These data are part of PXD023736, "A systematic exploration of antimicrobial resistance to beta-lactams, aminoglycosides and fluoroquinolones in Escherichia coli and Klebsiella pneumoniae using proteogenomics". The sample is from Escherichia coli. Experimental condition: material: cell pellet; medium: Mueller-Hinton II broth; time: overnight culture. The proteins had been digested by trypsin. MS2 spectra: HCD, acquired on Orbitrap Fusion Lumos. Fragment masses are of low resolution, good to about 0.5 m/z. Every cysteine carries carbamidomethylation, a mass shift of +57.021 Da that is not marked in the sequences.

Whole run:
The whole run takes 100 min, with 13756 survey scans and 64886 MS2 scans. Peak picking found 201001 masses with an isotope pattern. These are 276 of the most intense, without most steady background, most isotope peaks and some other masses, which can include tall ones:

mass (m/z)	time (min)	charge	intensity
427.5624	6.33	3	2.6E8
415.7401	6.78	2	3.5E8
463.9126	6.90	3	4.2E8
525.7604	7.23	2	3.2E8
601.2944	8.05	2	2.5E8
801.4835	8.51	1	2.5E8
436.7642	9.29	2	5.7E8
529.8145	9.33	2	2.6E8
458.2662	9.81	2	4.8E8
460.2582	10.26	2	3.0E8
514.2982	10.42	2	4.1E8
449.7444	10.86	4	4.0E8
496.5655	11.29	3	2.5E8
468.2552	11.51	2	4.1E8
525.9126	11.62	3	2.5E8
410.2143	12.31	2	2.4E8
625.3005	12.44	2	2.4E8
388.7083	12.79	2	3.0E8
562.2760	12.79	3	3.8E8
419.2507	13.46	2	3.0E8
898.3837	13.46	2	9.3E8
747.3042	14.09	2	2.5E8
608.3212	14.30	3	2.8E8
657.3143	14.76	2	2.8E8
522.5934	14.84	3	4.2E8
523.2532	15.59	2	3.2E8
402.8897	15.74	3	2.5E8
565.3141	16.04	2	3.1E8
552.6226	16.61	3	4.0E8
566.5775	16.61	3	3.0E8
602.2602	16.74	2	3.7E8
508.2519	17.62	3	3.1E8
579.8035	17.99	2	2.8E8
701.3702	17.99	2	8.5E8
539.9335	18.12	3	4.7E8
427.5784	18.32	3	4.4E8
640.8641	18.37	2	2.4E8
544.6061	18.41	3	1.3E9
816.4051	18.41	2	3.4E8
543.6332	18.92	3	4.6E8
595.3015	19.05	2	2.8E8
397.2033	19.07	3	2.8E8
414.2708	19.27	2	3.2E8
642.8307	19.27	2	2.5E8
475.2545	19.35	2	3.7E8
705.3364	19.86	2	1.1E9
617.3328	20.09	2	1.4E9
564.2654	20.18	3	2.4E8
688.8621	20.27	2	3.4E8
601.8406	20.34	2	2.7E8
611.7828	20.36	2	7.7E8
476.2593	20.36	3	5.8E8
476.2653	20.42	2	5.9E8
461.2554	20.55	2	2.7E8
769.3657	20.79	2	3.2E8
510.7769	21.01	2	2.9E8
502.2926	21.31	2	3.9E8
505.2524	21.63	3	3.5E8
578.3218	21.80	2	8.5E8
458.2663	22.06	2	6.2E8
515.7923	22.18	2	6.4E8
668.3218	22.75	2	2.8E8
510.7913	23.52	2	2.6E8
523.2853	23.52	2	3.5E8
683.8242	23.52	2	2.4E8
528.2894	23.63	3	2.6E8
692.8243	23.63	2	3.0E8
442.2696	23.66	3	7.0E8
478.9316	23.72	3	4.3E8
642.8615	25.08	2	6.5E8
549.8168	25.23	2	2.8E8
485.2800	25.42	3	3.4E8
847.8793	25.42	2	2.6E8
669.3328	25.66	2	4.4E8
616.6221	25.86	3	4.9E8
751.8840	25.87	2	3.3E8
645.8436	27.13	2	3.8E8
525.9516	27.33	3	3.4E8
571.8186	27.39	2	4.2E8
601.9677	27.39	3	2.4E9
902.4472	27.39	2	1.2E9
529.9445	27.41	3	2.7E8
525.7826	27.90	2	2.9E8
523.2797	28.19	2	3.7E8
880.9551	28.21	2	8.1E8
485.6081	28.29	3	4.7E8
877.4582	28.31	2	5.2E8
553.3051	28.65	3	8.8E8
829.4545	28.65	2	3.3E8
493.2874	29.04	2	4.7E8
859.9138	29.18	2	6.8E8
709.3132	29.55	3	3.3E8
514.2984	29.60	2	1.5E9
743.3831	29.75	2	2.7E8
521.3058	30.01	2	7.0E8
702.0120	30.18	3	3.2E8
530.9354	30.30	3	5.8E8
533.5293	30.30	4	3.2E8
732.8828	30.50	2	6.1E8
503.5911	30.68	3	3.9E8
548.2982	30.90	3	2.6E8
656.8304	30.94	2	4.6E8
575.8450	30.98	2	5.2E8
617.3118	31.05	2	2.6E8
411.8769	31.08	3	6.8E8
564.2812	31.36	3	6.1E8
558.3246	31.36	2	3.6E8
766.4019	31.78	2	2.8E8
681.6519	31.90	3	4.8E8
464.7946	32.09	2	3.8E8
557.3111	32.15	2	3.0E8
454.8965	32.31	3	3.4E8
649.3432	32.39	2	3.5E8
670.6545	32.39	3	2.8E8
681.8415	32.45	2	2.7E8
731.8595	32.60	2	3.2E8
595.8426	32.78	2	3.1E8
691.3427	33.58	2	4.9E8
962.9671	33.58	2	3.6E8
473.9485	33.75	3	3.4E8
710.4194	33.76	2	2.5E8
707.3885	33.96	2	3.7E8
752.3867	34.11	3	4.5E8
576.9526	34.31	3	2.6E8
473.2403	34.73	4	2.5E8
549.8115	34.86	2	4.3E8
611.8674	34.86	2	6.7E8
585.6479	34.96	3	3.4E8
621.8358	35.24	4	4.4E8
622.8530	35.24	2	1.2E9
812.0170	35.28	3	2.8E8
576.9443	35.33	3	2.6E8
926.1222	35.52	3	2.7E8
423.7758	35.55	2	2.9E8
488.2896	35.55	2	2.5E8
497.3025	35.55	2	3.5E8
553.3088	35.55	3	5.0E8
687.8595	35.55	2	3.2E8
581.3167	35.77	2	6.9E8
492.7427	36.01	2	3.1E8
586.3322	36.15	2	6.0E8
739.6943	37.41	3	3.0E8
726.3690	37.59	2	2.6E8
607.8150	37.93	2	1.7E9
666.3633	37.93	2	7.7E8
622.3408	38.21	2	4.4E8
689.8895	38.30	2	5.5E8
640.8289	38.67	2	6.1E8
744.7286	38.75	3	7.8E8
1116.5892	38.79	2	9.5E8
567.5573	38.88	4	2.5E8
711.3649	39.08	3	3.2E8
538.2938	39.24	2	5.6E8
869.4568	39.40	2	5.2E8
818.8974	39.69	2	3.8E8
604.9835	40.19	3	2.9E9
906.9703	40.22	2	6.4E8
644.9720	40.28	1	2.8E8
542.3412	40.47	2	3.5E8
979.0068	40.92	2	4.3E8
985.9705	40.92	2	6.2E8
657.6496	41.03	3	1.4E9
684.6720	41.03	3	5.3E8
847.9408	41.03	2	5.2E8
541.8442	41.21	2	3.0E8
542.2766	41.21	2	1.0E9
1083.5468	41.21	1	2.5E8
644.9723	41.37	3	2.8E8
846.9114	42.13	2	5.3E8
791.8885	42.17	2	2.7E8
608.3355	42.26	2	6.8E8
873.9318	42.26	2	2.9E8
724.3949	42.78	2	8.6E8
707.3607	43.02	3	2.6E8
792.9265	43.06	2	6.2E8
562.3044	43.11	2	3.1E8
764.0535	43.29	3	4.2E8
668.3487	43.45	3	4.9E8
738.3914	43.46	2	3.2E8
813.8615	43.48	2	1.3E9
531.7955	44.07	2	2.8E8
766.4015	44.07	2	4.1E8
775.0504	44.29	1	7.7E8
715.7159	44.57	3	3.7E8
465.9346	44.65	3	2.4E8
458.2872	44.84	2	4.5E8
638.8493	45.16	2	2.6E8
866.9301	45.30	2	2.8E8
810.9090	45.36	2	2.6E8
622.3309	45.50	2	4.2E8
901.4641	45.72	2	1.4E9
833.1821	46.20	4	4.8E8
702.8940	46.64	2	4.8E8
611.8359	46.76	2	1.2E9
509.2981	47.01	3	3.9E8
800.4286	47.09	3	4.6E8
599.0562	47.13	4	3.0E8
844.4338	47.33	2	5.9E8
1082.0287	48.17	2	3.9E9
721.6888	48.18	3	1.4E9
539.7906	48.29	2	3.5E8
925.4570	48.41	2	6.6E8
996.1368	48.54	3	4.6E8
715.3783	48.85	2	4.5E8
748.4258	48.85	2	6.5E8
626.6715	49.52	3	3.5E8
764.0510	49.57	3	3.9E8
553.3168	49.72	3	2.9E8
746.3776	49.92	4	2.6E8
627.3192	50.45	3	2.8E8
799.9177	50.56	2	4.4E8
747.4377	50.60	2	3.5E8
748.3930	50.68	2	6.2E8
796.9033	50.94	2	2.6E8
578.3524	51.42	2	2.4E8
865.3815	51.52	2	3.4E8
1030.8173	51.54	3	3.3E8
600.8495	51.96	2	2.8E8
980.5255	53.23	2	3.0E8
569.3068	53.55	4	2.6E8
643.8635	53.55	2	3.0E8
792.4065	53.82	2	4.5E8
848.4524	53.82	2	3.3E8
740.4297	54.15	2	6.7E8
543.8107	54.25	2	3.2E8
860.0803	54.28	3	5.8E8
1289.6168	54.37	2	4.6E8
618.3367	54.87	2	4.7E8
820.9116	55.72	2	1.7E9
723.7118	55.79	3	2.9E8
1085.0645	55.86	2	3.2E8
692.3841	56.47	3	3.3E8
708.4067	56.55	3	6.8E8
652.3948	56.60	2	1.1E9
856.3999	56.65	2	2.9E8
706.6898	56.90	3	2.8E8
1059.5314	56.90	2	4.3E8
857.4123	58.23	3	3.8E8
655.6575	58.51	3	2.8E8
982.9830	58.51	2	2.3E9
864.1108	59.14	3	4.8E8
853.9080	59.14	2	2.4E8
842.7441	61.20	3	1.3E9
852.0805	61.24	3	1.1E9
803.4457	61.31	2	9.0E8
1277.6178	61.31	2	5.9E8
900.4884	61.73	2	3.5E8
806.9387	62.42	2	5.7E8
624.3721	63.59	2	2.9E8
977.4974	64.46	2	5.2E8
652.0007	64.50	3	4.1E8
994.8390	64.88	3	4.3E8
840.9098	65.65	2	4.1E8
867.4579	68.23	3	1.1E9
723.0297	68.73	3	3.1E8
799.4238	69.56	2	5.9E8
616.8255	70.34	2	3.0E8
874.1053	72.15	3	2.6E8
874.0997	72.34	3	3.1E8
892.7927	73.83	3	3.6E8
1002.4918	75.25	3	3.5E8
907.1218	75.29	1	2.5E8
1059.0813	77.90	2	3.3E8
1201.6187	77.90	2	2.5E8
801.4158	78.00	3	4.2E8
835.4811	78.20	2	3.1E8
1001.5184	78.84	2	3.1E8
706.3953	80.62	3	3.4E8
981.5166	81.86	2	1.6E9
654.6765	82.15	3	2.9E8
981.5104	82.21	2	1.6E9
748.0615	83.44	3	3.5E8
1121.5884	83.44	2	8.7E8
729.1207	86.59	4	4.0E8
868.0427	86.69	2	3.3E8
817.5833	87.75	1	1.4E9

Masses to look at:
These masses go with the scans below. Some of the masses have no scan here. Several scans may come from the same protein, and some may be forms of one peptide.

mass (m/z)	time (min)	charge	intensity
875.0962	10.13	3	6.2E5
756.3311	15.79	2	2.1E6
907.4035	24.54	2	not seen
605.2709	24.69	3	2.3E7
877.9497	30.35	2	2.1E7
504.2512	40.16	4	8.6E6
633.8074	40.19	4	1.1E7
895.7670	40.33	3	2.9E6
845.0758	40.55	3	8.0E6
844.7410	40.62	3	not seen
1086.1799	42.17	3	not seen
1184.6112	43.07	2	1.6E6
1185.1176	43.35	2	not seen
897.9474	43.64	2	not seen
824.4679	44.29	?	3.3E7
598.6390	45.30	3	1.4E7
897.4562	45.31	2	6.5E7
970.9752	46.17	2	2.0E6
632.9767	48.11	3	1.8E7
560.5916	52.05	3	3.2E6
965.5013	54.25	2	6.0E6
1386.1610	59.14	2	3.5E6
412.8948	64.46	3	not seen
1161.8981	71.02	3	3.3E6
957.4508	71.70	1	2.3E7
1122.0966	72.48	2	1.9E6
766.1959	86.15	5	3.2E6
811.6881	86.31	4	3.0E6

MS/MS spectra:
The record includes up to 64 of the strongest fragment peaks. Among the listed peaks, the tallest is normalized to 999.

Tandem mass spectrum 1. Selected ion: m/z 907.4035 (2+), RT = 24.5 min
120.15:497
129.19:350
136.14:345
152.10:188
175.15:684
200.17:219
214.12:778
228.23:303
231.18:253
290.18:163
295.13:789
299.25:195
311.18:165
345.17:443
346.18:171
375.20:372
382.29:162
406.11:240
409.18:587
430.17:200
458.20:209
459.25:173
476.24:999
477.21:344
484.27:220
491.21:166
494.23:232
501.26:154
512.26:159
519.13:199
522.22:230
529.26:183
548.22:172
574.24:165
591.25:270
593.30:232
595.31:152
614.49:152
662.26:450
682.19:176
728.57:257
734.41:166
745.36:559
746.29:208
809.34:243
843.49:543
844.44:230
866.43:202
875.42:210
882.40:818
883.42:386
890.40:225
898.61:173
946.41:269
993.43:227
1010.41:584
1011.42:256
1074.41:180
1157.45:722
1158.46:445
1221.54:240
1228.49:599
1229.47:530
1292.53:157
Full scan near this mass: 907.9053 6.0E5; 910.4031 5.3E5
Candidate sequences:
  FM[Oxidation]NLAFQHM[Oxidation]ADTAER | 99%
Labelled peaks: 175.15 [y1] | 295.13 [b2] | 375.20 [y3] | 409.18 [b3] | 458.20 [y4-H2O] | 476.24 [y4] | 477.21 [y4 isotope] | 494.23 [a4] | 522.22 [b4] | 574.24 [y5-NH3] | 591.25 [y5] | 593.30 [b5] | 662.26 [y6] | 809.34 [y7] | 898.61 [precursor-H2O++] | 946.41 [y8] | 1074.41 [y9] | 1221.54 [y10] | 1292.53 [y11]

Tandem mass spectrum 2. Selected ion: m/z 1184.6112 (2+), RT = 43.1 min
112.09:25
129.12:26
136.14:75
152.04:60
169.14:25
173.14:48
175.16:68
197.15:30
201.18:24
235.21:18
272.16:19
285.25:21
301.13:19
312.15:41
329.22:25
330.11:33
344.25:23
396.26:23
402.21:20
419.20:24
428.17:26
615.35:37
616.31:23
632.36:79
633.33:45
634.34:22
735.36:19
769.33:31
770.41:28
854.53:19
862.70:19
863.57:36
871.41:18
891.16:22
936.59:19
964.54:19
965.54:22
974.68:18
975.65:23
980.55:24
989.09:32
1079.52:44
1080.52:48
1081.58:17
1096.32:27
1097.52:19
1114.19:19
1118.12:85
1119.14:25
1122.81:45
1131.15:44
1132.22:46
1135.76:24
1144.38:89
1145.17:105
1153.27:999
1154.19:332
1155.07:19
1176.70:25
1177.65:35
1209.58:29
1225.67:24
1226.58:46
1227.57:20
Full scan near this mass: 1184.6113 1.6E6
Candidate sequences:
  SIQPAM[Oxidation]LRDDEILTHPVFNR | 90%
Labelled peaks: 173.14 [a2] | 175.16 [y1] | 201.18 [b2] | 312.15 [b3-NH3] | 329.22 [b3] | 419.20 [y3-NH3] | 615.35 [y5-NH3] | 632.36 [y5] | 769.33 [y6] | 965.54 [y8-H2O] | 1079.52 [y9-NH3] | 1225.67 [y10]

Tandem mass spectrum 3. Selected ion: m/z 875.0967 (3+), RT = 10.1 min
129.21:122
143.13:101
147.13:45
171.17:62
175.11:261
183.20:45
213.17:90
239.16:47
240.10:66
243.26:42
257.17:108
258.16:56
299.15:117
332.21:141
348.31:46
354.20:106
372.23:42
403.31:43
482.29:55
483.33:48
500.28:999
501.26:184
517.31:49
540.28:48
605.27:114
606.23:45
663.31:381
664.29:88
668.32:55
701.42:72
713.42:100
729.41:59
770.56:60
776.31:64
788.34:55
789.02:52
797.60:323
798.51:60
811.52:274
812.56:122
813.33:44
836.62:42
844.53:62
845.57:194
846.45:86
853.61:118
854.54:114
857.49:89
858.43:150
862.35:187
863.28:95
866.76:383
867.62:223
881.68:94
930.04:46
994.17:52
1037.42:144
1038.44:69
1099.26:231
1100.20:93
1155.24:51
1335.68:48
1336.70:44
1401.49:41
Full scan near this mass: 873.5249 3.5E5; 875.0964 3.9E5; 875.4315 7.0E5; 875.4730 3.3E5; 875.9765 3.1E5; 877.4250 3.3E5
Candidate sequences:
  AVQQPIKAEEKPGRNDPCPCGSGK | 99%
Labelled peaks: 129.21 [y1-H2O] | 143.13 [a2] | 147.13 [y1] | 171.17 [b2] | 299.15 [b3] | 348.31 [y4] | 605.27 [y6] | 606.23 [y6 isotope] | 663.31 [y18+++] | 701.42 [y13++] | 836.62 [b8] | 862.35 [y8] | 863.28 [y8 isotope] | 881.68 [b16++] | 994.17 [y18++] | 1099.26 [y20++] | 1401.49 [y13]

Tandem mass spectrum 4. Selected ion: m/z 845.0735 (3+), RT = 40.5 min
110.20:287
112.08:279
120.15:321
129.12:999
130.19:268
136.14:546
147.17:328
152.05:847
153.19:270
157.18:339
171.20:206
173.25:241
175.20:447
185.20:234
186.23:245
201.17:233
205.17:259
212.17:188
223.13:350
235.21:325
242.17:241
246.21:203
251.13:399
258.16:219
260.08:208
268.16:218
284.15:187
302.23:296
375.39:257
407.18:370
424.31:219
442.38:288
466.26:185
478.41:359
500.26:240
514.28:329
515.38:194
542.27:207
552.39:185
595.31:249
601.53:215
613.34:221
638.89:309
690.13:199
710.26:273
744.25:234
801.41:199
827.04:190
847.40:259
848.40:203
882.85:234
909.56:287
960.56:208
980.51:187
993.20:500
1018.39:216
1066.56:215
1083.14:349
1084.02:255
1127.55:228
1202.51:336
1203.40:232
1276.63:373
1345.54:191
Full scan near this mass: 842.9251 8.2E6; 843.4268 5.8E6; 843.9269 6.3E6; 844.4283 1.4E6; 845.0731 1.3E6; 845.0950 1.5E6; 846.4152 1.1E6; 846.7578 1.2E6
Candidate sequences:
  FGVPM[Oxidation]GYGGPHAAFFAAKDEYKR isolated at M+1 | 99%
Labelled peaks: 110.20 [imm(H)] | 120.15 [imm(F)] | 136.14 [imm(Y)] | 157.18 [y1-H2O] | 175.20 [y1] | 205.17 [b2] | 466.26 [y3] | 595.31 [y4] | 710.26 [y5] | 909.56 [y7] | 960.56 [b19-H2O++] | 980.51 [y8] | 993.20 [y18++] | 1066.56 [y19++] | 1127.55 [y9]

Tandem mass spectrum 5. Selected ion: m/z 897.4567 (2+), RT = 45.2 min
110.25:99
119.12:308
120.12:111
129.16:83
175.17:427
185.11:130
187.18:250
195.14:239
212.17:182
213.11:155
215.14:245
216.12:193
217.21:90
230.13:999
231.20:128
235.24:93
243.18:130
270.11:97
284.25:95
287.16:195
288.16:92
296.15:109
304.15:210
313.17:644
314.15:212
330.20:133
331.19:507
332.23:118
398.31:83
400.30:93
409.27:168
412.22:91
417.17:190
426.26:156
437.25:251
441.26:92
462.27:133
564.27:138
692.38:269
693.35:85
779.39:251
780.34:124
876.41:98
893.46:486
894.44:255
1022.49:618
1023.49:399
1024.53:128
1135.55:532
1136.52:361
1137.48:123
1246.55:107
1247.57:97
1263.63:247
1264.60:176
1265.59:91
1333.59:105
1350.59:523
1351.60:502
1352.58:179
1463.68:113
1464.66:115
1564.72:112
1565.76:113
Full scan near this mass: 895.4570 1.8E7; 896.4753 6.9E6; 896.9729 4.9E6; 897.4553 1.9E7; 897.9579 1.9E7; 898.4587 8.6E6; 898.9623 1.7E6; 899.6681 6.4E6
Candidate sequences:
  TQTLSQLENSGAFIER | 99%
Labelled peaks: 120.12 [imm(F)] | 175.17 [y1] | 212.17 [b2-H2O] | 230.13 [b2] | 287.16 [y2-NH3] | 304.15 [y2] | 313.17 [b3-H2O] | 331.19 [b3] | 400.30 [y3-NH3] | 417.17 [y3] | 426.26 [b4-H2O] | 564.27 [y4] | 692.38 [y6] | 693.35 [y6 isotope] | 779.39 [y7] | 780.34 [y7 isotope] | 876.41 [y8-NH3] | 893.46 [y8] | 894.44 [y8 isotope] | 1022.49 [y9] | 1023.49 [y9 isotope] | 1135.55 [y10] | 1136.52 [y10 isotope] | 1263.63 [y11] | 1264.60 [y11 isotope] | 1333.59 [y12-NH3] | 1350.59 [y12] | 1351.60 [y12 isotope] | 1463.68 [y13] | 1464.66 [y13 isotope] | 1564.72 [y14] | 1565.76 [y14 isotope]

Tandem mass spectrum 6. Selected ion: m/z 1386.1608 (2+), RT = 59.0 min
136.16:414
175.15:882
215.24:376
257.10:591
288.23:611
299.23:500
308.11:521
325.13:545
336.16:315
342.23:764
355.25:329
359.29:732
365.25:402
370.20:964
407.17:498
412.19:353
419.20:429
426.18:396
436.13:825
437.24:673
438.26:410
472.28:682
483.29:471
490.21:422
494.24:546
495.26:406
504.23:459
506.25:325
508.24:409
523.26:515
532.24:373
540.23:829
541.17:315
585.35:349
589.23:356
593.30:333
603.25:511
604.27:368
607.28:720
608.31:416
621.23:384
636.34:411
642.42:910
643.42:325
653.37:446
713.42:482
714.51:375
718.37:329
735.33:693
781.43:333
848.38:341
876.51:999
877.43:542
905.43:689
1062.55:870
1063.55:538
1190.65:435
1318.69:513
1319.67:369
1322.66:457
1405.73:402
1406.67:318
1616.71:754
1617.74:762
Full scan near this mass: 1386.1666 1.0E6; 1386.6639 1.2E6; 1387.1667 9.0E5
Candidate sequences:
  LTGYDAVCM[Oxidation]QPNSGAQGEYAGLLAIR | 99%
Labelled peaks: 136.16 [imm(Y)] | 175.15 [y1] | 215.24 [b2] | 288.23 [y2] | 359.29 [y3] | 472.28 [y4] | 532.24 [b5-H2O] | 585.35 [y5] | 603.25 [b6-H2O] | 621.23 [b6] | 642.42 [y6] | 643.42 [y6 isotope] | 713.42 [y7] | 876.51 [y8] | 877.43 [y8 isotope] | 1062.55 [y10] | 1063.55 [y10 isotope] | 1190.65 [y11] | 1318.69 [y13] | 1319.67 [y13 isotope] | 1405.73 [y14] | 1406.67 [y14 isotope] | 1616.71 [y16] | 1617.74 [y16 isotope]

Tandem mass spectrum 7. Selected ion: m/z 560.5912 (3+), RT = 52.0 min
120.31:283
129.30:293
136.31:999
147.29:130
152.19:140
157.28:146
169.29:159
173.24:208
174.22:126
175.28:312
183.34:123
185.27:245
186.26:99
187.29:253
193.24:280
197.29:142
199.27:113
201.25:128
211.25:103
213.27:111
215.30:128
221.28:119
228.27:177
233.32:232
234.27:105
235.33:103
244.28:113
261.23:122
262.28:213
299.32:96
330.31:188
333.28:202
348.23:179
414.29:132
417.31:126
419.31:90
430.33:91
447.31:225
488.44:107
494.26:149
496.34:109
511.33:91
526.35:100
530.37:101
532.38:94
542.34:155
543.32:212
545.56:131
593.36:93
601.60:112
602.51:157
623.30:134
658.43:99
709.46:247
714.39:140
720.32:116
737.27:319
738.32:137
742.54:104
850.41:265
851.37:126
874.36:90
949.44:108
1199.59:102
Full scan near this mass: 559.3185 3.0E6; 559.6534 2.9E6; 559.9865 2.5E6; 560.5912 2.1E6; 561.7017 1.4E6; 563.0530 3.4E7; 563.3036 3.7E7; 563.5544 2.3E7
Candidate sequences:
  GYYPSYVLNEW[Trp->Kynurenin]ER | 85%
Labelled peaks: 136.31 [imm(Y)] | 175.28 [y1] | 221.28 [b2] | 494.26 [y3] | 623.30 [y4] | 720.32 [y5-NH3] | 737.27 [y5] | 738.32 [y5 isotope] | 850.41 [y6] | 851.37 [y6 isotope] | 949.44 [y7] | 1199.59 [y9]

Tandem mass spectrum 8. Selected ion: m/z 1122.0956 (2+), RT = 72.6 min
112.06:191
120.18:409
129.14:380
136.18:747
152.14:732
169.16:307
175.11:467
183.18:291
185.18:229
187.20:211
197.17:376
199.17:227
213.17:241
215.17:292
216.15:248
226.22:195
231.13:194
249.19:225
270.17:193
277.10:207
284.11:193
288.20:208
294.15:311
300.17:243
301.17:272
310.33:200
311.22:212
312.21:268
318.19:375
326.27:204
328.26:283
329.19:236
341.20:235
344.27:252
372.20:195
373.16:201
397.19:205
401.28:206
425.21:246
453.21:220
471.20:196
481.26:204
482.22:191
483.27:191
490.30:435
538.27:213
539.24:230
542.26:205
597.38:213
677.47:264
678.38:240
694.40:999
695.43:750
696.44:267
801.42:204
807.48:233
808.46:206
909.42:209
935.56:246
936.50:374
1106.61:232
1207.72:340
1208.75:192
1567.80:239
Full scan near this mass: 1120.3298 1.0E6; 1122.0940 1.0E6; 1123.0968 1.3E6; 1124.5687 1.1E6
Candidate sequences:
  FTSYIGM[Oxidation]GYTAVQ[Deamidated]LPPVILR | 90%
Labelled peaks: 136.18 [imm(Y)] | 175.11 [y1] | 231.13 [b2-H2O] | 249.19 [b2] | 270.17 [y2-H2O] | 288.20 [y2] | 318.19 [b3-H2O] | 401.28 [y3] | 471.20 [a4] | 481.26 [b4-H2O] | 483.27 [y4-NH3] | 597.38 [y5] | 694.40 [y6] | 807.48 [y7] | 936.50 [y8] | 1106.61 [y10] | 1207.72 [y11] | 1208.75 [y11 isotope]

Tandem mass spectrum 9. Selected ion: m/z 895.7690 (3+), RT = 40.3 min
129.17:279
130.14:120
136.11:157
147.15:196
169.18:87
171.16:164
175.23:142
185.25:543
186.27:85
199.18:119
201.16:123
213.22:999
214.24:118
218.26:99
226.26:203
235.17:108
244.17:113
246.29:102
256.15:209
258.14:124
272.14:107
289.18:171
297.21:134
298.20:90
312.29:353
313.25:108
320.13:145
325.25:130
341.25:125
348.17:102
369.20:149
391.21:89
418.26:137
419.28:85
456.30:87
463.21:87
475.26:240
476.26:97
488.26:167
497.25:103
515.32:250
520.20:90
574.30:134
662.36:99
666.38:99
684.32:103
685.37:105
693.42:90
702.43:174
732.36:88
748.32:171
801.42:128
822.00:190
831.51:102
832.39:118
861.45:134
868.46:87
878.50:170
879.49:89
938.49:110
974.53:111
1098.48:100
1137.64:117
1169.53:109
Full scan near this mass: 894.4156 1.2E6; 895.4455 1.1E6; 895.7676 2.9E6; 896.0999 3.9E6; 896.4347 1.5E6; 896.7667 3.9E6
Candidate sequences:
  VLVVGDM[Oxidation]AELGAESEACHVQVGEAAK | 99%
Labelled peaks: 129.17 [y1-H2O] | 147.15 [y1] | 185.25 [a2] | 201.16 [y2-NH3] | 213.22 [b2] | 218.26 [y2] | 272.14 [y3-NH3] | 289.18 [y3] | 312.29 [b3] | 418.26 [y4] | 475.26 [y5] | 476.26 [y5 isotope] | 574.30 [y6] | 685.37 [y7-NH3 or b14-H2O++] | 693.42 [y13++] | 702.43 [y7] | 801.42 [b8 or y8] | 822.00 [y16++] | 878.50 [y17++] | 938.49 [y9] | 1098.48 [y10] | 1169.53 [y11]

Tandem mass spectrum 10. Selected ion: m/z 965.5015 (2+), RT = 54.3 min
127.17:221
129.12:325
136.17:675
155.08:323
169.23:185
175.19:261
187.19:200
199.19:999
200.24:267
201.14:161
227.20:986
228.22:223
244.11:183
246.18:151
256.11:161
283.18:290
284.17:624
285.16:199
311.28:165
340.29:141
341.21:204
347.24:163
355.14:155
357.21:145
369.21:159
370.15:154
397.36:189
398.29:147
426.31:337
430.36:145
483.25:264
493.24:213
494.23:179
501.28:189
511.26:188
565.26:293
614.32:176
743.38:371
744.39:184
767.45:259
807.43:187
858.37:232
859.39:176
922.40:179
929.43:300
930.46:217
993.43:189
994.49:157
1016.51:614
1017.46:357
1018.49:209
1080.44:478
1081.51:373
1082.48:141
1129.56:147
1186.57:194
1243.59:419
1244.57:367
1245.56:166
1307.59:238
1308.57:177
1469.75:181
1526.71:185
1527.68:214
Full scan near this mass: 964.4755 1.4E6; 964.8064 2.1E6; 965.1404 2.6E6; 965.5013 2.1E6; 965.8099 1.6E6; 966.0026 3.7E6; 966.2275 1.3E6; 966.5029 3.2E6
Candidate sequences:
  LLIGPEGGLSADEIAM[Oxidation]TAR | 99%
Labelled peaks: 175.19 [y1] | 199.19 [a2] | 227.20 [b2] | 246.18 [y2] | 340.29 [b3] | 347.24 [y3] | 369.21 [a4] | 397.36 [b4] | 494.23 [y4 or b5] | 565.26 [y5] | 767.45 [y15++] | 807.43 [y7] | 922.40 [y8] | 993.43 [y9] | 1080.44 [y10] | 1081.51 [y10 isotope] | 1307.59 [y13] | 1308.57 [y13 isotope]

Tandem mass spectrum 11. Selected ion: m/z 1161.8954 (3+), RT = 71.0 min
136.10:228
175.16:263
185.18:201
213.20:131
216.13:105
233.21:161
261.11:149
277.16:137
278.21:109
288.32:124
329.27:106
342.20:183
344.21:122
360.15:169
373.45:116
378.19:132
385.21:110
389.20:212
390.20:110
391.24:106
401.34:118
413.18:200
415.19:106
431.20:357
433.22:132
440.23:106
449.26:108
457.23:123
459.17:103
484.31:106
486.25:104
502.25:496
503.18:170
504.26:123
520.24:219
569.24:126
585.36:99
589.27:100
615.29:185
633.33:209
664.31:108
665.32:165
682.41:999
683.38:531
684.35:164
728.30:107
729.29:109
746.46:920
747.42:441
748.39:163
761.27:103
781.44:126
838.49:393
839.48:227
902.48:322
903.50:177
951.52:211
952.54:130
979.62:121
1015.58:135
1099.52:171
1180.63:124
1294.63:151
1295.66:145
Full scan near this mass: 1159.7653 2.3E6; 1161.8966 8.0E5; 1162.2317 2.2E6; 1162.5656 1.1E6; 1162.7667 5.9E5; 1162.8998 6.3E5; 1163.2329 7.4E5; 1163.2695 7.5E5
Candidate sequences:
  EM[Oxidation]TAAILSQCGNTLYTAGNLNNDIGVPM[Oxidation]TLLR | 90%
Labelled peaks: 136.10 [imm(Y)] | 175.16 [y1] | 277.16 [b2] | 288.32 [y2] | 360.15 [b3-H2O] | 378.19 [b3] | 401.34 [y3] | 431.20 [b4-H2O] | 449.26 [b4] | 484.31 [y4-H2O] | 502.25 [y4 or b5-H2O] | 520.24 [b5] | 615.29 [b6-H2O] | 633.33 [b6] | 746.46 [y6] | 747.42 [y6 isotope] | 902.48 [y8] | 903.50 [y8 isotope] | 1015.58 [y9]

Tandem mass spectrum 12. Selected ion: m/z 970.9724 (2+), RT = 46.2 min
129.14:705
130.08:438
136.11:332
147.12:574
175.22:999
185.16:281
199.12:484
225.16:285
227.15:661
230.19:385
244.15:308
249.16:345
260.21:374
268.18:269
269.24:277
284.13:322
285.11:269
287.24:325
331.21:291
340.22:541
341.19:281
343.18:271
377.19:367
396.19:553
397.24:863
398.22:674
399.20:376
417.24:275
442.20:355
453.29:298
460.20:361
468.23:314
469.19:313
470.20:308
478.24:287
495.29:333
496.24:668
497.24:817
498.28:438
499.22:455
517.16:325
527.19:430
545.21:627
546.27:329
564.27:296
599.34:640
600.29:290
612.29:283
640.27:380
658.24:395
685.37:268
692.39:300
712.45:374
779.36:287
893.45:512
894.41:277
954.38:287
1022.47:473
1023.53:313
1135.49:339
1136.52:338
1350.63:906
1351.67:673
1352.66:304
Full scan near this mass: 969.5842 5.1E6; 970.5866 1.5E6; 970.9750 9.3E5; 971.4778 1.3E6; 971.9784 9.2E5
Against scan 5, this peptide measures about 147.03 Da heavier. Shared peaks include that scan's y3, y4, y6, y7, y8, y9, y10 and y12. Moved by the same mass: scan 5's b2 to 377.19 (b3 here), b3 to 478.24 (b4 here).
Candidate sequences:
  M[Oxidation]TQTLSQLENSGAFIER | 99%
Labelled peaks: 175.22 [y1] | 249.16 [b2] | 377.19 [b3] | 417.24 [y3] | 460.20 [b4-H2O] | 478.24 [b4] | 564.27 [y4] | 692.39 [y6] | 779.36 [y7] | 893.45 [y8] | 894.41 [y8 isotope] | 1022.47 [y9] | 1023.53 [y9 isotope] | 1135.49 [y10] | 1350.63 [y12] | 1351.67 [y12 isotope]

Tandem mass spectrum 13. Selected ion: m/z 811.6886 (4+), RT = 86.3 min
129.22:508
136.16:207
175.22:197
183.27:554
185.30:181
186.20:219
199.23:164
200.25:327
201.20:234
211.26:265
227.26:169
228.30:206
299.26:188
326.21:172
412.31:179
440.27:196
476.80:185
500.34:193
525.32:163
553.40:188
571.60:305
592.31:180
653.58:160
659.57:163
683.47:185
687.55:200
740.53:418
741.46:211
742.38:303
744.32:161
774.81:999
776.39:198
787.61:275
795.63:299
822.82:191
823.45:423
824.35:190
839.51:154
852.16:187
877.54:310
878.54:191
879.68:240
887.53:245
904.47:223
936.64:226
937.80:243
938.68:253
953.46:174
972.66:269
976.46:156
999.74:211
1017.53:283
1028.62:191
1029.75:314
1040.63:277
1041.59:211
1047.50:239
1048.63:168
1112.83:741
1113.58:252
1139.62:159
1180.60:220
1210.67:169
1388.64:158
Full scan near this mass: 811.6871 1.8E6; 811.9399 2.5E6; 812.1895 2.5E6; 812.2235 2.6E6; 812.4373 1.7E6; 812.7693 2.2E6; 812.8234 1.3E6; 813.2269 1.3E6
Candidate sequences:
  ANSNICTSQVLLANIASLYAVYHGPIGLKR | 99%
Labelled peaks: 136.16 [imm(Y)] | 175.22 [y1] | 186.20 [b2] | 500.34 [b5] | 683.47 [y6] | 687.55 [y12++] | 740.53 [y7] | 741.46 [y7 isotope] | 787.61 [y14++] | 823.45 [y15++] | 877.54 [y8] | 878.54 [y8 isotope] | 879.68 [y16++ or b17++] | 953.46 [y26+++] | 976.46 [b9] | 1017.53 [b19++] | 1028.62 [y19++] | 1040.63 [y9] | 1041.59 [y9 isotope] | 1047.50 [a10] | 1139.62 [y10] | 1210.67 [y11]

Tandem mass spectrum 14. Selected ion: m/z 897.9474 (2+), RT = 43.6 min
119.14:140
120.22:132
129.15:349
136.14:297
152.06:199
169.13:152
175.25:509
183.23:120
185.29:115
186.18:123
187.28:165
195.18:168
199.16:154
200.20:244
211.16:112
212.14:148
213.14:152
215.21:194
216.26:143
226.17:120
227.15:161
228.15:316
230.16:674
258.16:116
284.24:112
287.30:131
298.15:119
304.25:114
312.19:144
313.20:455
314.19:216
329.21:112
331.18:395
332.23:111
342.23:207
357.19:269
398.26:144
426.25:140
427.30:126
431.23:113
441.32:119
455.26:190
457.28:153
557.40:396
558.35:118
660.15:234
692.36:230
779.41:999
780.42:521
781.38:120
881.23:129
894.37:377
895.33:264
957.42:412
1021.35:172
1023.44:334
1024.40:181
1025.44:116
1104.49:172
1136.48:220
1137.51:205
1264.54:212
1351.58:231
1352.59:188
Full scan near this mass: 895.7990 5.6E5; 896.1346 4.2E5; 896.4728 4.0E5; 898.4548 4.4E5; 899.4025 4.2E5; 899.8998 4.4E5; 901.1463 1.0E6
Against scan 5, this peptide measures about 0.98 Da heavier. Shared peaks include that scan's b2, b3, y1, y2, y6 and y7.
Candidate sequences:
  TQTLSQLEN[Deamidated]SGAFIER | 98%
Labelled peaks: 175.25 [y1] | 212.14 [b2-H2O] | 213.14 [b2-NH3] | 230.16 [b2] | 304.25 [y2] | 313.20 [b3-H2O] | 331.18 [b3] | 426.25 [b4-H2O] | 692.36 [y6] | 779.41 [y7] | 780.42 [y7 isotope] | 894.37 [y8] | 895.33 [y8 isotope] | 1023.44 [y9] | 1024.40 [y9 isotope] | 1136.48 [y10] | 1264.54 [y11] | 1351.58 [y12] | 1352.59 [y12 isotope]

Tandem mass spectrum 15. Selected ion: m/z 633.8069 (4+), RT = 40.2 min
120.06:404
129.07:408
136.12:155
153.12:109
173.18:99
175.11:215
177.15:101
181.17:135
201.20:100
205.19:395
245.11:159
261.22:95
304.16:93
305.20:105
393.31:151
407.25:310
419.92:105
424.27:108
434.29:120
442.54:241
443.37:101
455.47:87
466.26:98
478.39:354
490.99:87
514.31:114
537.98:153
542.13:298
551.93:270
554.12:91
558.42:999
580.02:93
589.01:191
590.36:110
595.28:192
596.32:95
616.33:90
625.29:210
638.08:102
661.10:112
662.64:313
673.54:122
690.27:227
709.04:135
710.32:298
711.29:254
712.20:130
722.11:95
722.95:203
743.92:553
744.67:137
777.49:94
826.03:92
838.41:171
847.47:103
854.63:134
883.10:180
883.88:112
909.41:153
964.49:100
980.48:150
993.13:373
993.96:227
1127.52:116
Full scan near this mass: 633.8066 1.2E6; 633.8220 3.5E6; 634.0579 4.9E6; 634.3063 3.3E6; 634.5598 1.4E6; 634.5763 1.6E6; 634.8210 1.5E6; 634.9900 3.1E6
Candidate sequences:
  FGVPM[Oxidation]GYGGPHAAFFAAKDEYKR | 99%
Labelled peaks: 120.06 [imm(F)] | 136.12 [imm(Y)] | 175.11 [y1] | 177.15 [a2] | 205.19 [b2] | 304.16 [b3] | 419.92 [y6++] | 455.47 [y7++] | 466.26 [y3] | 490.99 [y8++] | 558.42 [b11++] | 595.28 [y4] | 596.32 [y4 isotope] | 662.64 [y18+++] | 673.54 [y11++] | 709.04 [y12++] | 710.32 [y5] | 743.92 [y20+++ or b21+++] | 777.49 [y13++] | 826.03 [y14++] | 838.41 [y6] | 854.63 [y15++] | 883.10 [y16++] | 909.41 [y7] | 964.49 [y17++] | 980.48 [y8] | 993.13 [y18++] | 1127.52 [y9]

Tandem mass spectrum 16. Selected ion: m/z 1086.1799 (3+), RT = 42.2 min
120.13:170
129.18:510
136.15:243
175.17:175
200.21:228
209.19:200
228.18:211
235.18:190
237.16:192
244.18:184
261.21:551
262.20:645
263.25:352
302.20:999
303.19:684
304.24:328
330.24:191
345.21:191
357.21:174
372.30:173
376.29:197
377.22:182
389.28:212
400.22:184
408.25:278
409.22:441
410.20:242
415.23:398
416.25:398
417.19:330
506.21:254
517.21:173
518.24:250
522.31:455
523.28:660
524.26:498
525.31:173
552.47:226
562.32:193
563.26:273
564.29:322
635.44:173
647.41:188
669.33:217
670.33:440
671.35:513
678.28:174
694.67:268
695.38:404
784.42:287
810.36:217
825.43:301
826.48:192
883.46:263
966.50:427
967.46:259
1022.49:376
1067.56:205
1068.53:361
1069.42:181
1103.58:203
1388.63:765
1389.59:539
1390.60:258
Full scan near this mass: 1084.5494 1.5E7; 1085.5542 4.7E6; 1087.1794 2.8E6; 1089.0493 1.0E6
Candidate sequences:
  AKAEQAGDNLSCIM[Oxidation]VTYPSTHGVYEETIR | 90%
Labelled peaks: 136.15 [imm(Y)] | 175.17 [y1] | 200.21 [b2] | 372.30 [y3-NH3 or a4] | 389.28 [y3] | 400.22 [b4] | 518.24 [y4] | 552.47 [y9++] | 647.41 [y5] | 671.35 [y17+++] | 810.36 [y6] | 966.50 [y8] | 967.46 [y8 isotope] | 1067.56 [b11-H2O] | 1068.53 [b20-H2O++ or b11-NH3] | 1103.58 [y9] | 1388.63 [y12] | 1389.59 [y12 isotope]

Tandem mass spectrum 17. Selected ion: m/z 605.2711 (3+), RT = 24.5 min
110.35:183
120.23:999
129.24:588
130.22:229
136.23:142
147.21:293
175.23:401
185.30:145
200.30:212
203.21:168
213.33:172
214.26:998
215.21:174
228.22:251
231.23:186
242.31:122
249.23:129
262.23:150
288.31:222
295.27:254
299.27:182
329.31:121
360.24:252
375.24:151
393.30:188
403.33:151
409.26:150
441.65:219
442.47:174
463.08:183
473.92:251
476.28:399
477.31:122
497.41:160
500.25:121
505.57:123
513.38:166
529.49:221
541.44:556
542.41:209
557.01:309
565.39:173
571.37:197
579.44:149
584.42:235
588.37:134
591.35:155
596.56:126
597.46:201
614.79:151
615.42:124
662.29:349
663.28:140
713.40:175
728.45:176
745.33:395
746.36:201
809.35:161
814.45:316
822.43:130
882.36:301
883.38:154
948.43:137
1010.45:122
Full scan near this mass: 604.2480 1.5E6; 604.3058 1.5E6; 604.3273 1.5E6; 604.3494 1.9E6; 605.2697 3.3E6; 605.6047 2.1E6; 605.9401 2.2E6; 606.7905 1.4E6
The same neutral mass as scan 1, at another charge and at about the same time. Shared peaks include that scan's b2, b3, y1, y3, y4, y5, y6 and y7.
Candidate sequences:
  FM[Oxidation]NLAFQHM[Oxidation]ADTAER | 99%
Labelled peaks: 120.23 [imm(F)] | 175.23 [y1] | 295.27 [b2] | 375.24 [y3] | 409.26 [b3] | 473.92 [y8++] | 476.28 [y4] | 477.31 [y4 isotope] | 591.35 [y5] | 662.29 [y6] | 663.28 [y6 isotope] | 809.35 [y7]

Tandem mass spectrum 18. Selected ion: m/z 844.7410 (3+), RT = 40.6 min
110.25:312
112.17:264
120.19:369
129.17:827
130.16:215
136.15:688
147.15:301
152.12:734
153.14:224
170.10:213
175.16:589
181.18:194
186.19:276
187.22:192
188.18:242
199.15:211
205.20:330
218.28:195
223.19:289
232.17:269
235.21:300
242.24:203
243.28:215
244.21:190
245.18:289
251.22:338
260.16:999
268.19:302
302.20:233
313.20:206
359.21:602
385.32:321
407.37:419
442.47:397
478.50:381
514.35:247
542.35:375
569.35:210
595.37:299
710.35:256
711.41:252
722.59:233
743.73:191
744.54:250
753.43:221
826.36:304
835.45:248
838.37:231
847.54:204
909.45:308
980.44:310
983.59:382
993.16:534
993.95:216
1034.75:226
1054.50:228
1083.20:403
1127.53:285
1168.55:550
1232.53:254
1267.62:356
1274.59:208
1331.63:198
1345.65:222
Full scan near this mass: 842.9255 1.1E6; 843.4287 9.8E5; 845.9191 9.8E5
The same neutral mass as scan 15, in a different charge state and at about the same time. The peaks in common include that scan's y4, y5, y6, y7, y8, y9, y14++ and y18++.
Candidate sequences:
  FGVPM[Oxidation]GYGGPHAAFFAAKDEYKR | 99%
Labelled peaks: 110.25 [imm(H)] | 120.19 [imm(F)] | 136.15 [imm(Y)] | 152.12 [y2++] | 175.16 [y1] | 205.20 [b2] | 595.37 [y4] | 710.35 [y5] | 826.36 [y14++] | 838.37 [y6] | 909.45 [y7] | 980.44 [y8] | 993.16 [y18++] | 1127.53 [y9] | 1274.59 [y10] | 1345.65 [y11]

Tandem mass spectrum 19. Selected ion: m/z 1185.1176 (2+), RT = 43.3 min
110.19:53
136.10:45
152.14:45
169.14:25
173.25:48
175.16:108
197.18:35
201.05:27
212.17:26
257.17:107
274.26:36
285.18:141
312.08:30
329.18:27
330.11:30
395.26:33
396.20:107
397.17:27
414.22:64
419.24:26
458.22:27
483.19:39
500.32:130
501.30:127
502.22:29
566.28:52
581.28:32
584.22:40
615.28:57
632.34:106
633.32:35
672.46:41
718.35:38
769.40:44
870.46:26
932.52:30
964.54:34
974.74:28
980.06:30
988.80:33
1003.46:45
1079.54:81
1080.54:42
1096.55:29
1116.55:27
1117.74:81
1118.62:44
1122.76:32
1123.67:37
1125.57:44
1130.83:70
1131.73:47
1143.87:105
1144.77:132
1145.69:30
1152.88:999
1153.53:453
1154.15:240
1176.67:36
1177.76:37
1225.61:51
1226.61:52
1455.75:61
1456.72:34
Candidate sequences:
  SIQPAM[Oxidation]LRDDEILTHPVFNR isolated at M+1 | 90%
Labelled peaks: 110.19 [imm(H)] | 173.25 [a2] | 175.16 [y1] | 201.05 [b2] | 312.08 [b3-NH3] | 329.18 [b3] | 419.24 [y3-NH3] | 615.28 [y5-NH3] | 632.34 [y5] | 633.32 [y5 isotope] | 769.40 [y6] | 870.46 [y7] | 1079.54 [y9-NH3] | 1080.54 [y9-NH3 isotope] | 1096.55 [y9] | 1125.57 [b10-H2O] | 1225.61 [y10] | 1455.75 [y12] | 1456.72 [y12 isotope]

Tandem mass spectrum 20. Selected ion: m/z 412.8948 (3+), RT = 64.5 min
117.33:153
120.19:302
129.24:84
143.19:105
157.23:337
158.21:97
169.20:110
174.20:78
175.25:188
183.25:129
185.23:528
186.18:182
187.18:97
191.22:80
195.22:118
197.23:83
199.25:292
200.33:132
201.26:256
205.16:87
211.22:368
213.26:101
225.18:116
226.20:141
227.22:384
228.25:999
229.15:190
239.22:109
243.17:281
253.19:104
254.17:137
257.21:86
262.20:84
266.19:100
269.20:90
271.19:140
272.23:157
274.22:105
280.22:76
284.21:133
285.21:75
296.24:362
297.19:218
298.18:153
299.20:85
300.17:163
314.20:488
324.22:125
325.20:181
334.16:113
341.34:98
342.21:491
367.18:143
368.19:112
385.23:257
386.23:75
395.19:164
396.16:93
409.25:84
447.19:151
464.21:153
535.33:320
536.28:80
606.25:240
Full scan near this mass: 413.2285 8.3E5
Candidate sequences:
  LAFGELAAW[Trp->Kynurenin]VR | 90%
Labelled peaks: 120.19 [imm(F)] | 157.23 [a2 or y1-H2O] | 175.25 [y1] | 185.23 [b2] | 274.22 [y2] | 314.20 [b3-H2O] | 464.21 [y3] | 535.33 [y4] | 536.28 [y4 isotope] | 606.25 [y5]

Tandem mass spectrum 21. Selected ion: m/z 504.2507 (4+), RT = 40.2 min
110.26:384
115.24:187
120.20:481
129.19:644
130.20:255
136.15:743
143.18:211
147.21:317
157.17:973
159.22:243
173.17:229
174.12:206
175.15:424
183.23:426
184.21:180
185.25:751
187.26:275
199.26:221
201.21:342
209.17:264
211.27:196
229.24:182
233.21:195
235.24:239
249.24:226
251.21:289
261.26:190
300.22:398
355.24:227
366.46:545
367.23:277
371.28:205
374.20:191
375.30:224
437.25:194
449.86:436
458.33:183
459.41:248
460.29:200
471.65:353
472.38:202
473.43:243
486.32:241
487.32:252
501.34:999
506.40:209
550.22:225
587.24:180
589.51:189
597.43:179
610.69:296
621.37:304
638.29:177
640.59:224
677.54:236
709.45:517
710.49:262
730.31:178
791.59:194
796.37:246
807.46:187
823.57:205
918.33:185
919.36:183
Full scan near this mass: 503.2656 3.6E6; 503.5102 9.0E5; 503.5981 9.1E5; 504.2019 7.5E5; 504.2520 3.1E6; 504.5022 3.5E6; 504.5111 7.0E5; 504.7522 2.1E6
Candidate sequences:
  LAALDLHAYW[Trp->Kynurenin]M[Oxidation]AHPQEK | 85%
Labelled peaks: 110.26 [imm(H)] | 129.19 [y1-H2O] | 136.15 [imm(Y)] | 147.21 [y1] | 157.17 [a2] | 185.25 [b2] | 501.34 [y4] | 587.24 [y14+++] | 597.43 [b6] | 638.29 [y5] | 709.45 [y6] | 710.49 [y6 isotope] | 823.57 [y13++]

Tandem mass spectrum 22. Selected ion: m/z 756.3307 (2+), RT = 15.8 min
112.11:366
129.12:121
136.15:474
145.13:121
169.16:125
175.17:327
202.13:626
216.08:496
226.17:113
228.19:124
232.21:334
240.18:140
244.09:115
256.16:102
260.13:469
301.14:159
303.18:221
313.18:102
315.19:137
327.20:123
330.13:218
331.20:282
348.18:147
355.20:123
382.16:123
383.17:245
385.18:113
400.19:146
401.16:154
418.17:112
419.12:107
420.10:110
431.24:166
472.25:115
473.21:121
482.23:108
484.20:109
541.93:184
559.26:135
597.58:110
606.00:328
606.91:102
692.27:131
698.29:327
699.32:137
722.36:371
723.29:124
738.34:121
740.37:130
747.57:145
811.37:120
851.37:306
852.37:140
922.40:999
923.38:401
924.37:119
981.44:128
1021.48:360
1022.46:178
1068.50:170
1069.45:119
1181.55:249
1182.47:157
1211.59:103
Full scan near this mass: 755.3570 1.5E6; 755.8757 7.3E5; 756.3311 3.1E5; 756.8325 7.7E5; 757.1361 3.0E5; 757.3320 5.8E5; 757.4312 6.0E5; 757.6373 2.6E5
Candidate sequences:
  SGDACVAEYQQAGR | 99%
Labelled peaks: 136.15 [imm(Y)] | 145.13 [b2] | 175.17 [y1] | 232.21 [y2] | 260.13 [b3] | 303.18 [y3] | 313.18 [b4-H2O] | 331.20 [b4] | 431.24 [y4] | 473.21 [b5-H2O] | 559.26 [y5] | 722.36 [y6] | 723.29 [y6 isotope] | 747.57 [precursor-H2O++] | 851.37 [y7] | 852.37 [y7 isotope] | 922.40 [y8] | 923.38 [y8 isotope] | 1021.48 [y9] | 1022.46 [y9 isotope] | 1181.55 [y10] | 1182.47 [y10 isotope]

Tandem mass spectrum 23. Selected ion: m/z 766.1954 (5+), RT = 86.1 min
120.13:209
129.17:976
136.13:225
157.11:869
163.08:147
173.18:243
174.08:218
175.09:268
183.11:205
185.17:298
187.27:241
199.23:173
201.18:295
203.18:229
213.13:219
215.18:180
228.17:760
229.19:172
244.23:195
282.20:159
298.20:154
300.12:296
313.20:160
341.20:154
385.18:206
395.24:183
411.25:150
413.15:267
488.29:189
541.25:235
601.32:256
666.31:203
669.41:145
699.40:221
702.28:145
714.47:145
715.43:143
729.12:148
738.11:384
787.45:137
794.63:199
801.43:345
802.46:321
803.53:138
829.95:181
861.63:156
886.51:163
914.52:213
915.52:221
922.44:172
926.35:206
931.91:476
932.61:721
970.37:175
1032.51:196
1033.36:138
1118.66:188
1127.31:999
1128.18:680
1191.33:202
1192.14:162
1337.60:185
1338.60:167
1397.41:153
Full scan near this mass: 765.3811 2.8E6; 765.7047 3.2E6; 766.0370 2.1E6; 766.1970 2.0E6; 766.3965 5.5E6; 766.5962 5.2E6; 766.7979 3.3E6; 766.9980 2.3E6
Candidate sequences:
  GVALSDW[Trp->Kynurenin]STLPDSLKPALEAIALHGTEENFERVEK | 35%
Labelled peaks: 120.13 [imm(F)] | 129.17 [a2 or y1-H2O] | 157.11 [b2] | 228.17 [b3] | 313.20 [a4] | 341.20 [b4] | 669.41 [y11++] | 738.11 [y12++] | 794.63 [y13++ or y21+++] | 829.95 [y14++] | 886.51 [y15++] | 931.91 [y25+++] | 1032.51 [y8-H2O or y28+++] | 1127.31 [y20++] | 1191.33 [y21++] | 1337.60 [y11] | 1338.60 [y11 isotope] | 1397.41 [y25++]

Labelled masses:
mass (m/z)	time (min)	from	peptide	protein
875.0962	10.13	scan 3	AVQQPIKAEEKPGRNDPCPCGSGK	yecA
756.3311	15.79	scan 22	SGDACVAEYQQAGR	birA
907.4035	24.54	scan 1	FM[Oxidation]NLAFQHM[Oxidation]ADTAER	yecA
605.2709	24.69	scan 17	FM[Oxidation]NLAFQHM[Oxidation]ADTAER	yecA
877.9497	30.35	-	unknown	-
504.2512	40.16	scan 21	LAALDLHAYW[Trp->Kynurenin]M[Oxidation]AHPQEK	yecA
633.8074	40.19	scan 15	FGVPM[Oxidation]GYGGPHAAFFAAKDEYKR	gcvP
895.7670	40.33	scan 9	VLVVGDM[Oxidation]AELGAESEACHVQVGEAAK	murF
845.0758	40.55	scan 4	FGVPM[Oxidation]GYGGPHAAFFAAKDEYKR isolated at M+1	gcvP
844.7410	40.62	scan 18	FGVPM[Oxidation]GYGGPHAAFFAAKDEYKR	gcvP
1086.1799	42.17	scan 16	AKAEQAGDNLSCIM[Oxidation]VTYPSTHGVYEETIR	gcvP
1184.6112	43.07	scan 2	SIQPAM[Oxidation]LRDDEILTHPVFNR	gcvP
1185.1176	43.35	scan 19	SIQPAM[Oxidation]LRDDEILTHPVFNR isolated at M+1	gcvP
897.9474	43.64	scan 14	TQTLSQLEN[Deamidated]SGAFIER	gcvP
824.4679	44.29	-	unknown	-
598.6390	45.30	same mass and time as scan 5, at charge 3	TQTLSQLENSGAFIER	gcvP
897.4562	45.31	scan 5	TQTLSQLENSGAFIER	gcvP
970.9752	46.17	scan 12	M[Oxidation]TQTLSQLENSGAFIER	gcvP
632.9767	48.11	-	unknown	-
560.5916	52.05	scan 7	GYYPSYVLNEW[Trp->Kynurenin]ER	bglA
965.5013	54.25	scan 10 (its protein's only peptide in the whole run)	LLIGPEGGLSADEIAM[Oxidation]TAR	rsmE (rests on one peptide)
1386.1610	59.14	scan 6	LTGYDAVCM[Oxidation]QPNSGAQGEYAGLLAIR	gcvP
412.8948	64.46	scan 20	LAFGELAAW[Trp->Kynurenin]VR	murF
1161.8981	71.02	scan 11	EM[Oxidation]TAAILSQCGNTLYTAGNLNNDIGVPM[Oxidation]TLLR	murF
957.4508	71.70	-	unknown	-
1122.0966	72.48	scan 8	FTSYIGM[Oxidation]GYTAVQ[Deamidated]LPPVILR	gcvP
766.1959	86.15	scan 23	GVALSDW[Trp->Kynurenin]STLPDSLKPALEAIALHGTEENFERVEK (only a guess)	yecA, if the peptide is right
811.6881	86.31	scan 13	ANSNICTSQVLLANIASLYAVYHGPIGLKR	gcvP

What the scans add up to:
- Scans 1, 3, 17 and 21: 3 peptides of Uncharacterized protein YecA (yecA, P0AD05). These scans cover residues 75-89 and 173-213 of its 221 residues. Scan 23 may belong here too.
- Scans 2, 4, 5, 6, 8, 12, 13, 14, 15, 16, 18 and 19: 8 peptides of Glycine dehydrogenase (decarboxylating) (gcvP, Q8XD33). These scans cover residues 1-17, 81-100, 273-295, 330-359, 462-481, 559-584 and 637-665 of its 957 residues.
- Scans 9, 11 and 20: 3 peptides of UDP-N-acetylmuramoyl-tripeptide--D-alanyl-D-alanine ligase (murF, P11880). These scans cover residues 85-95, 116-147 and 355-380 of its 452 residues.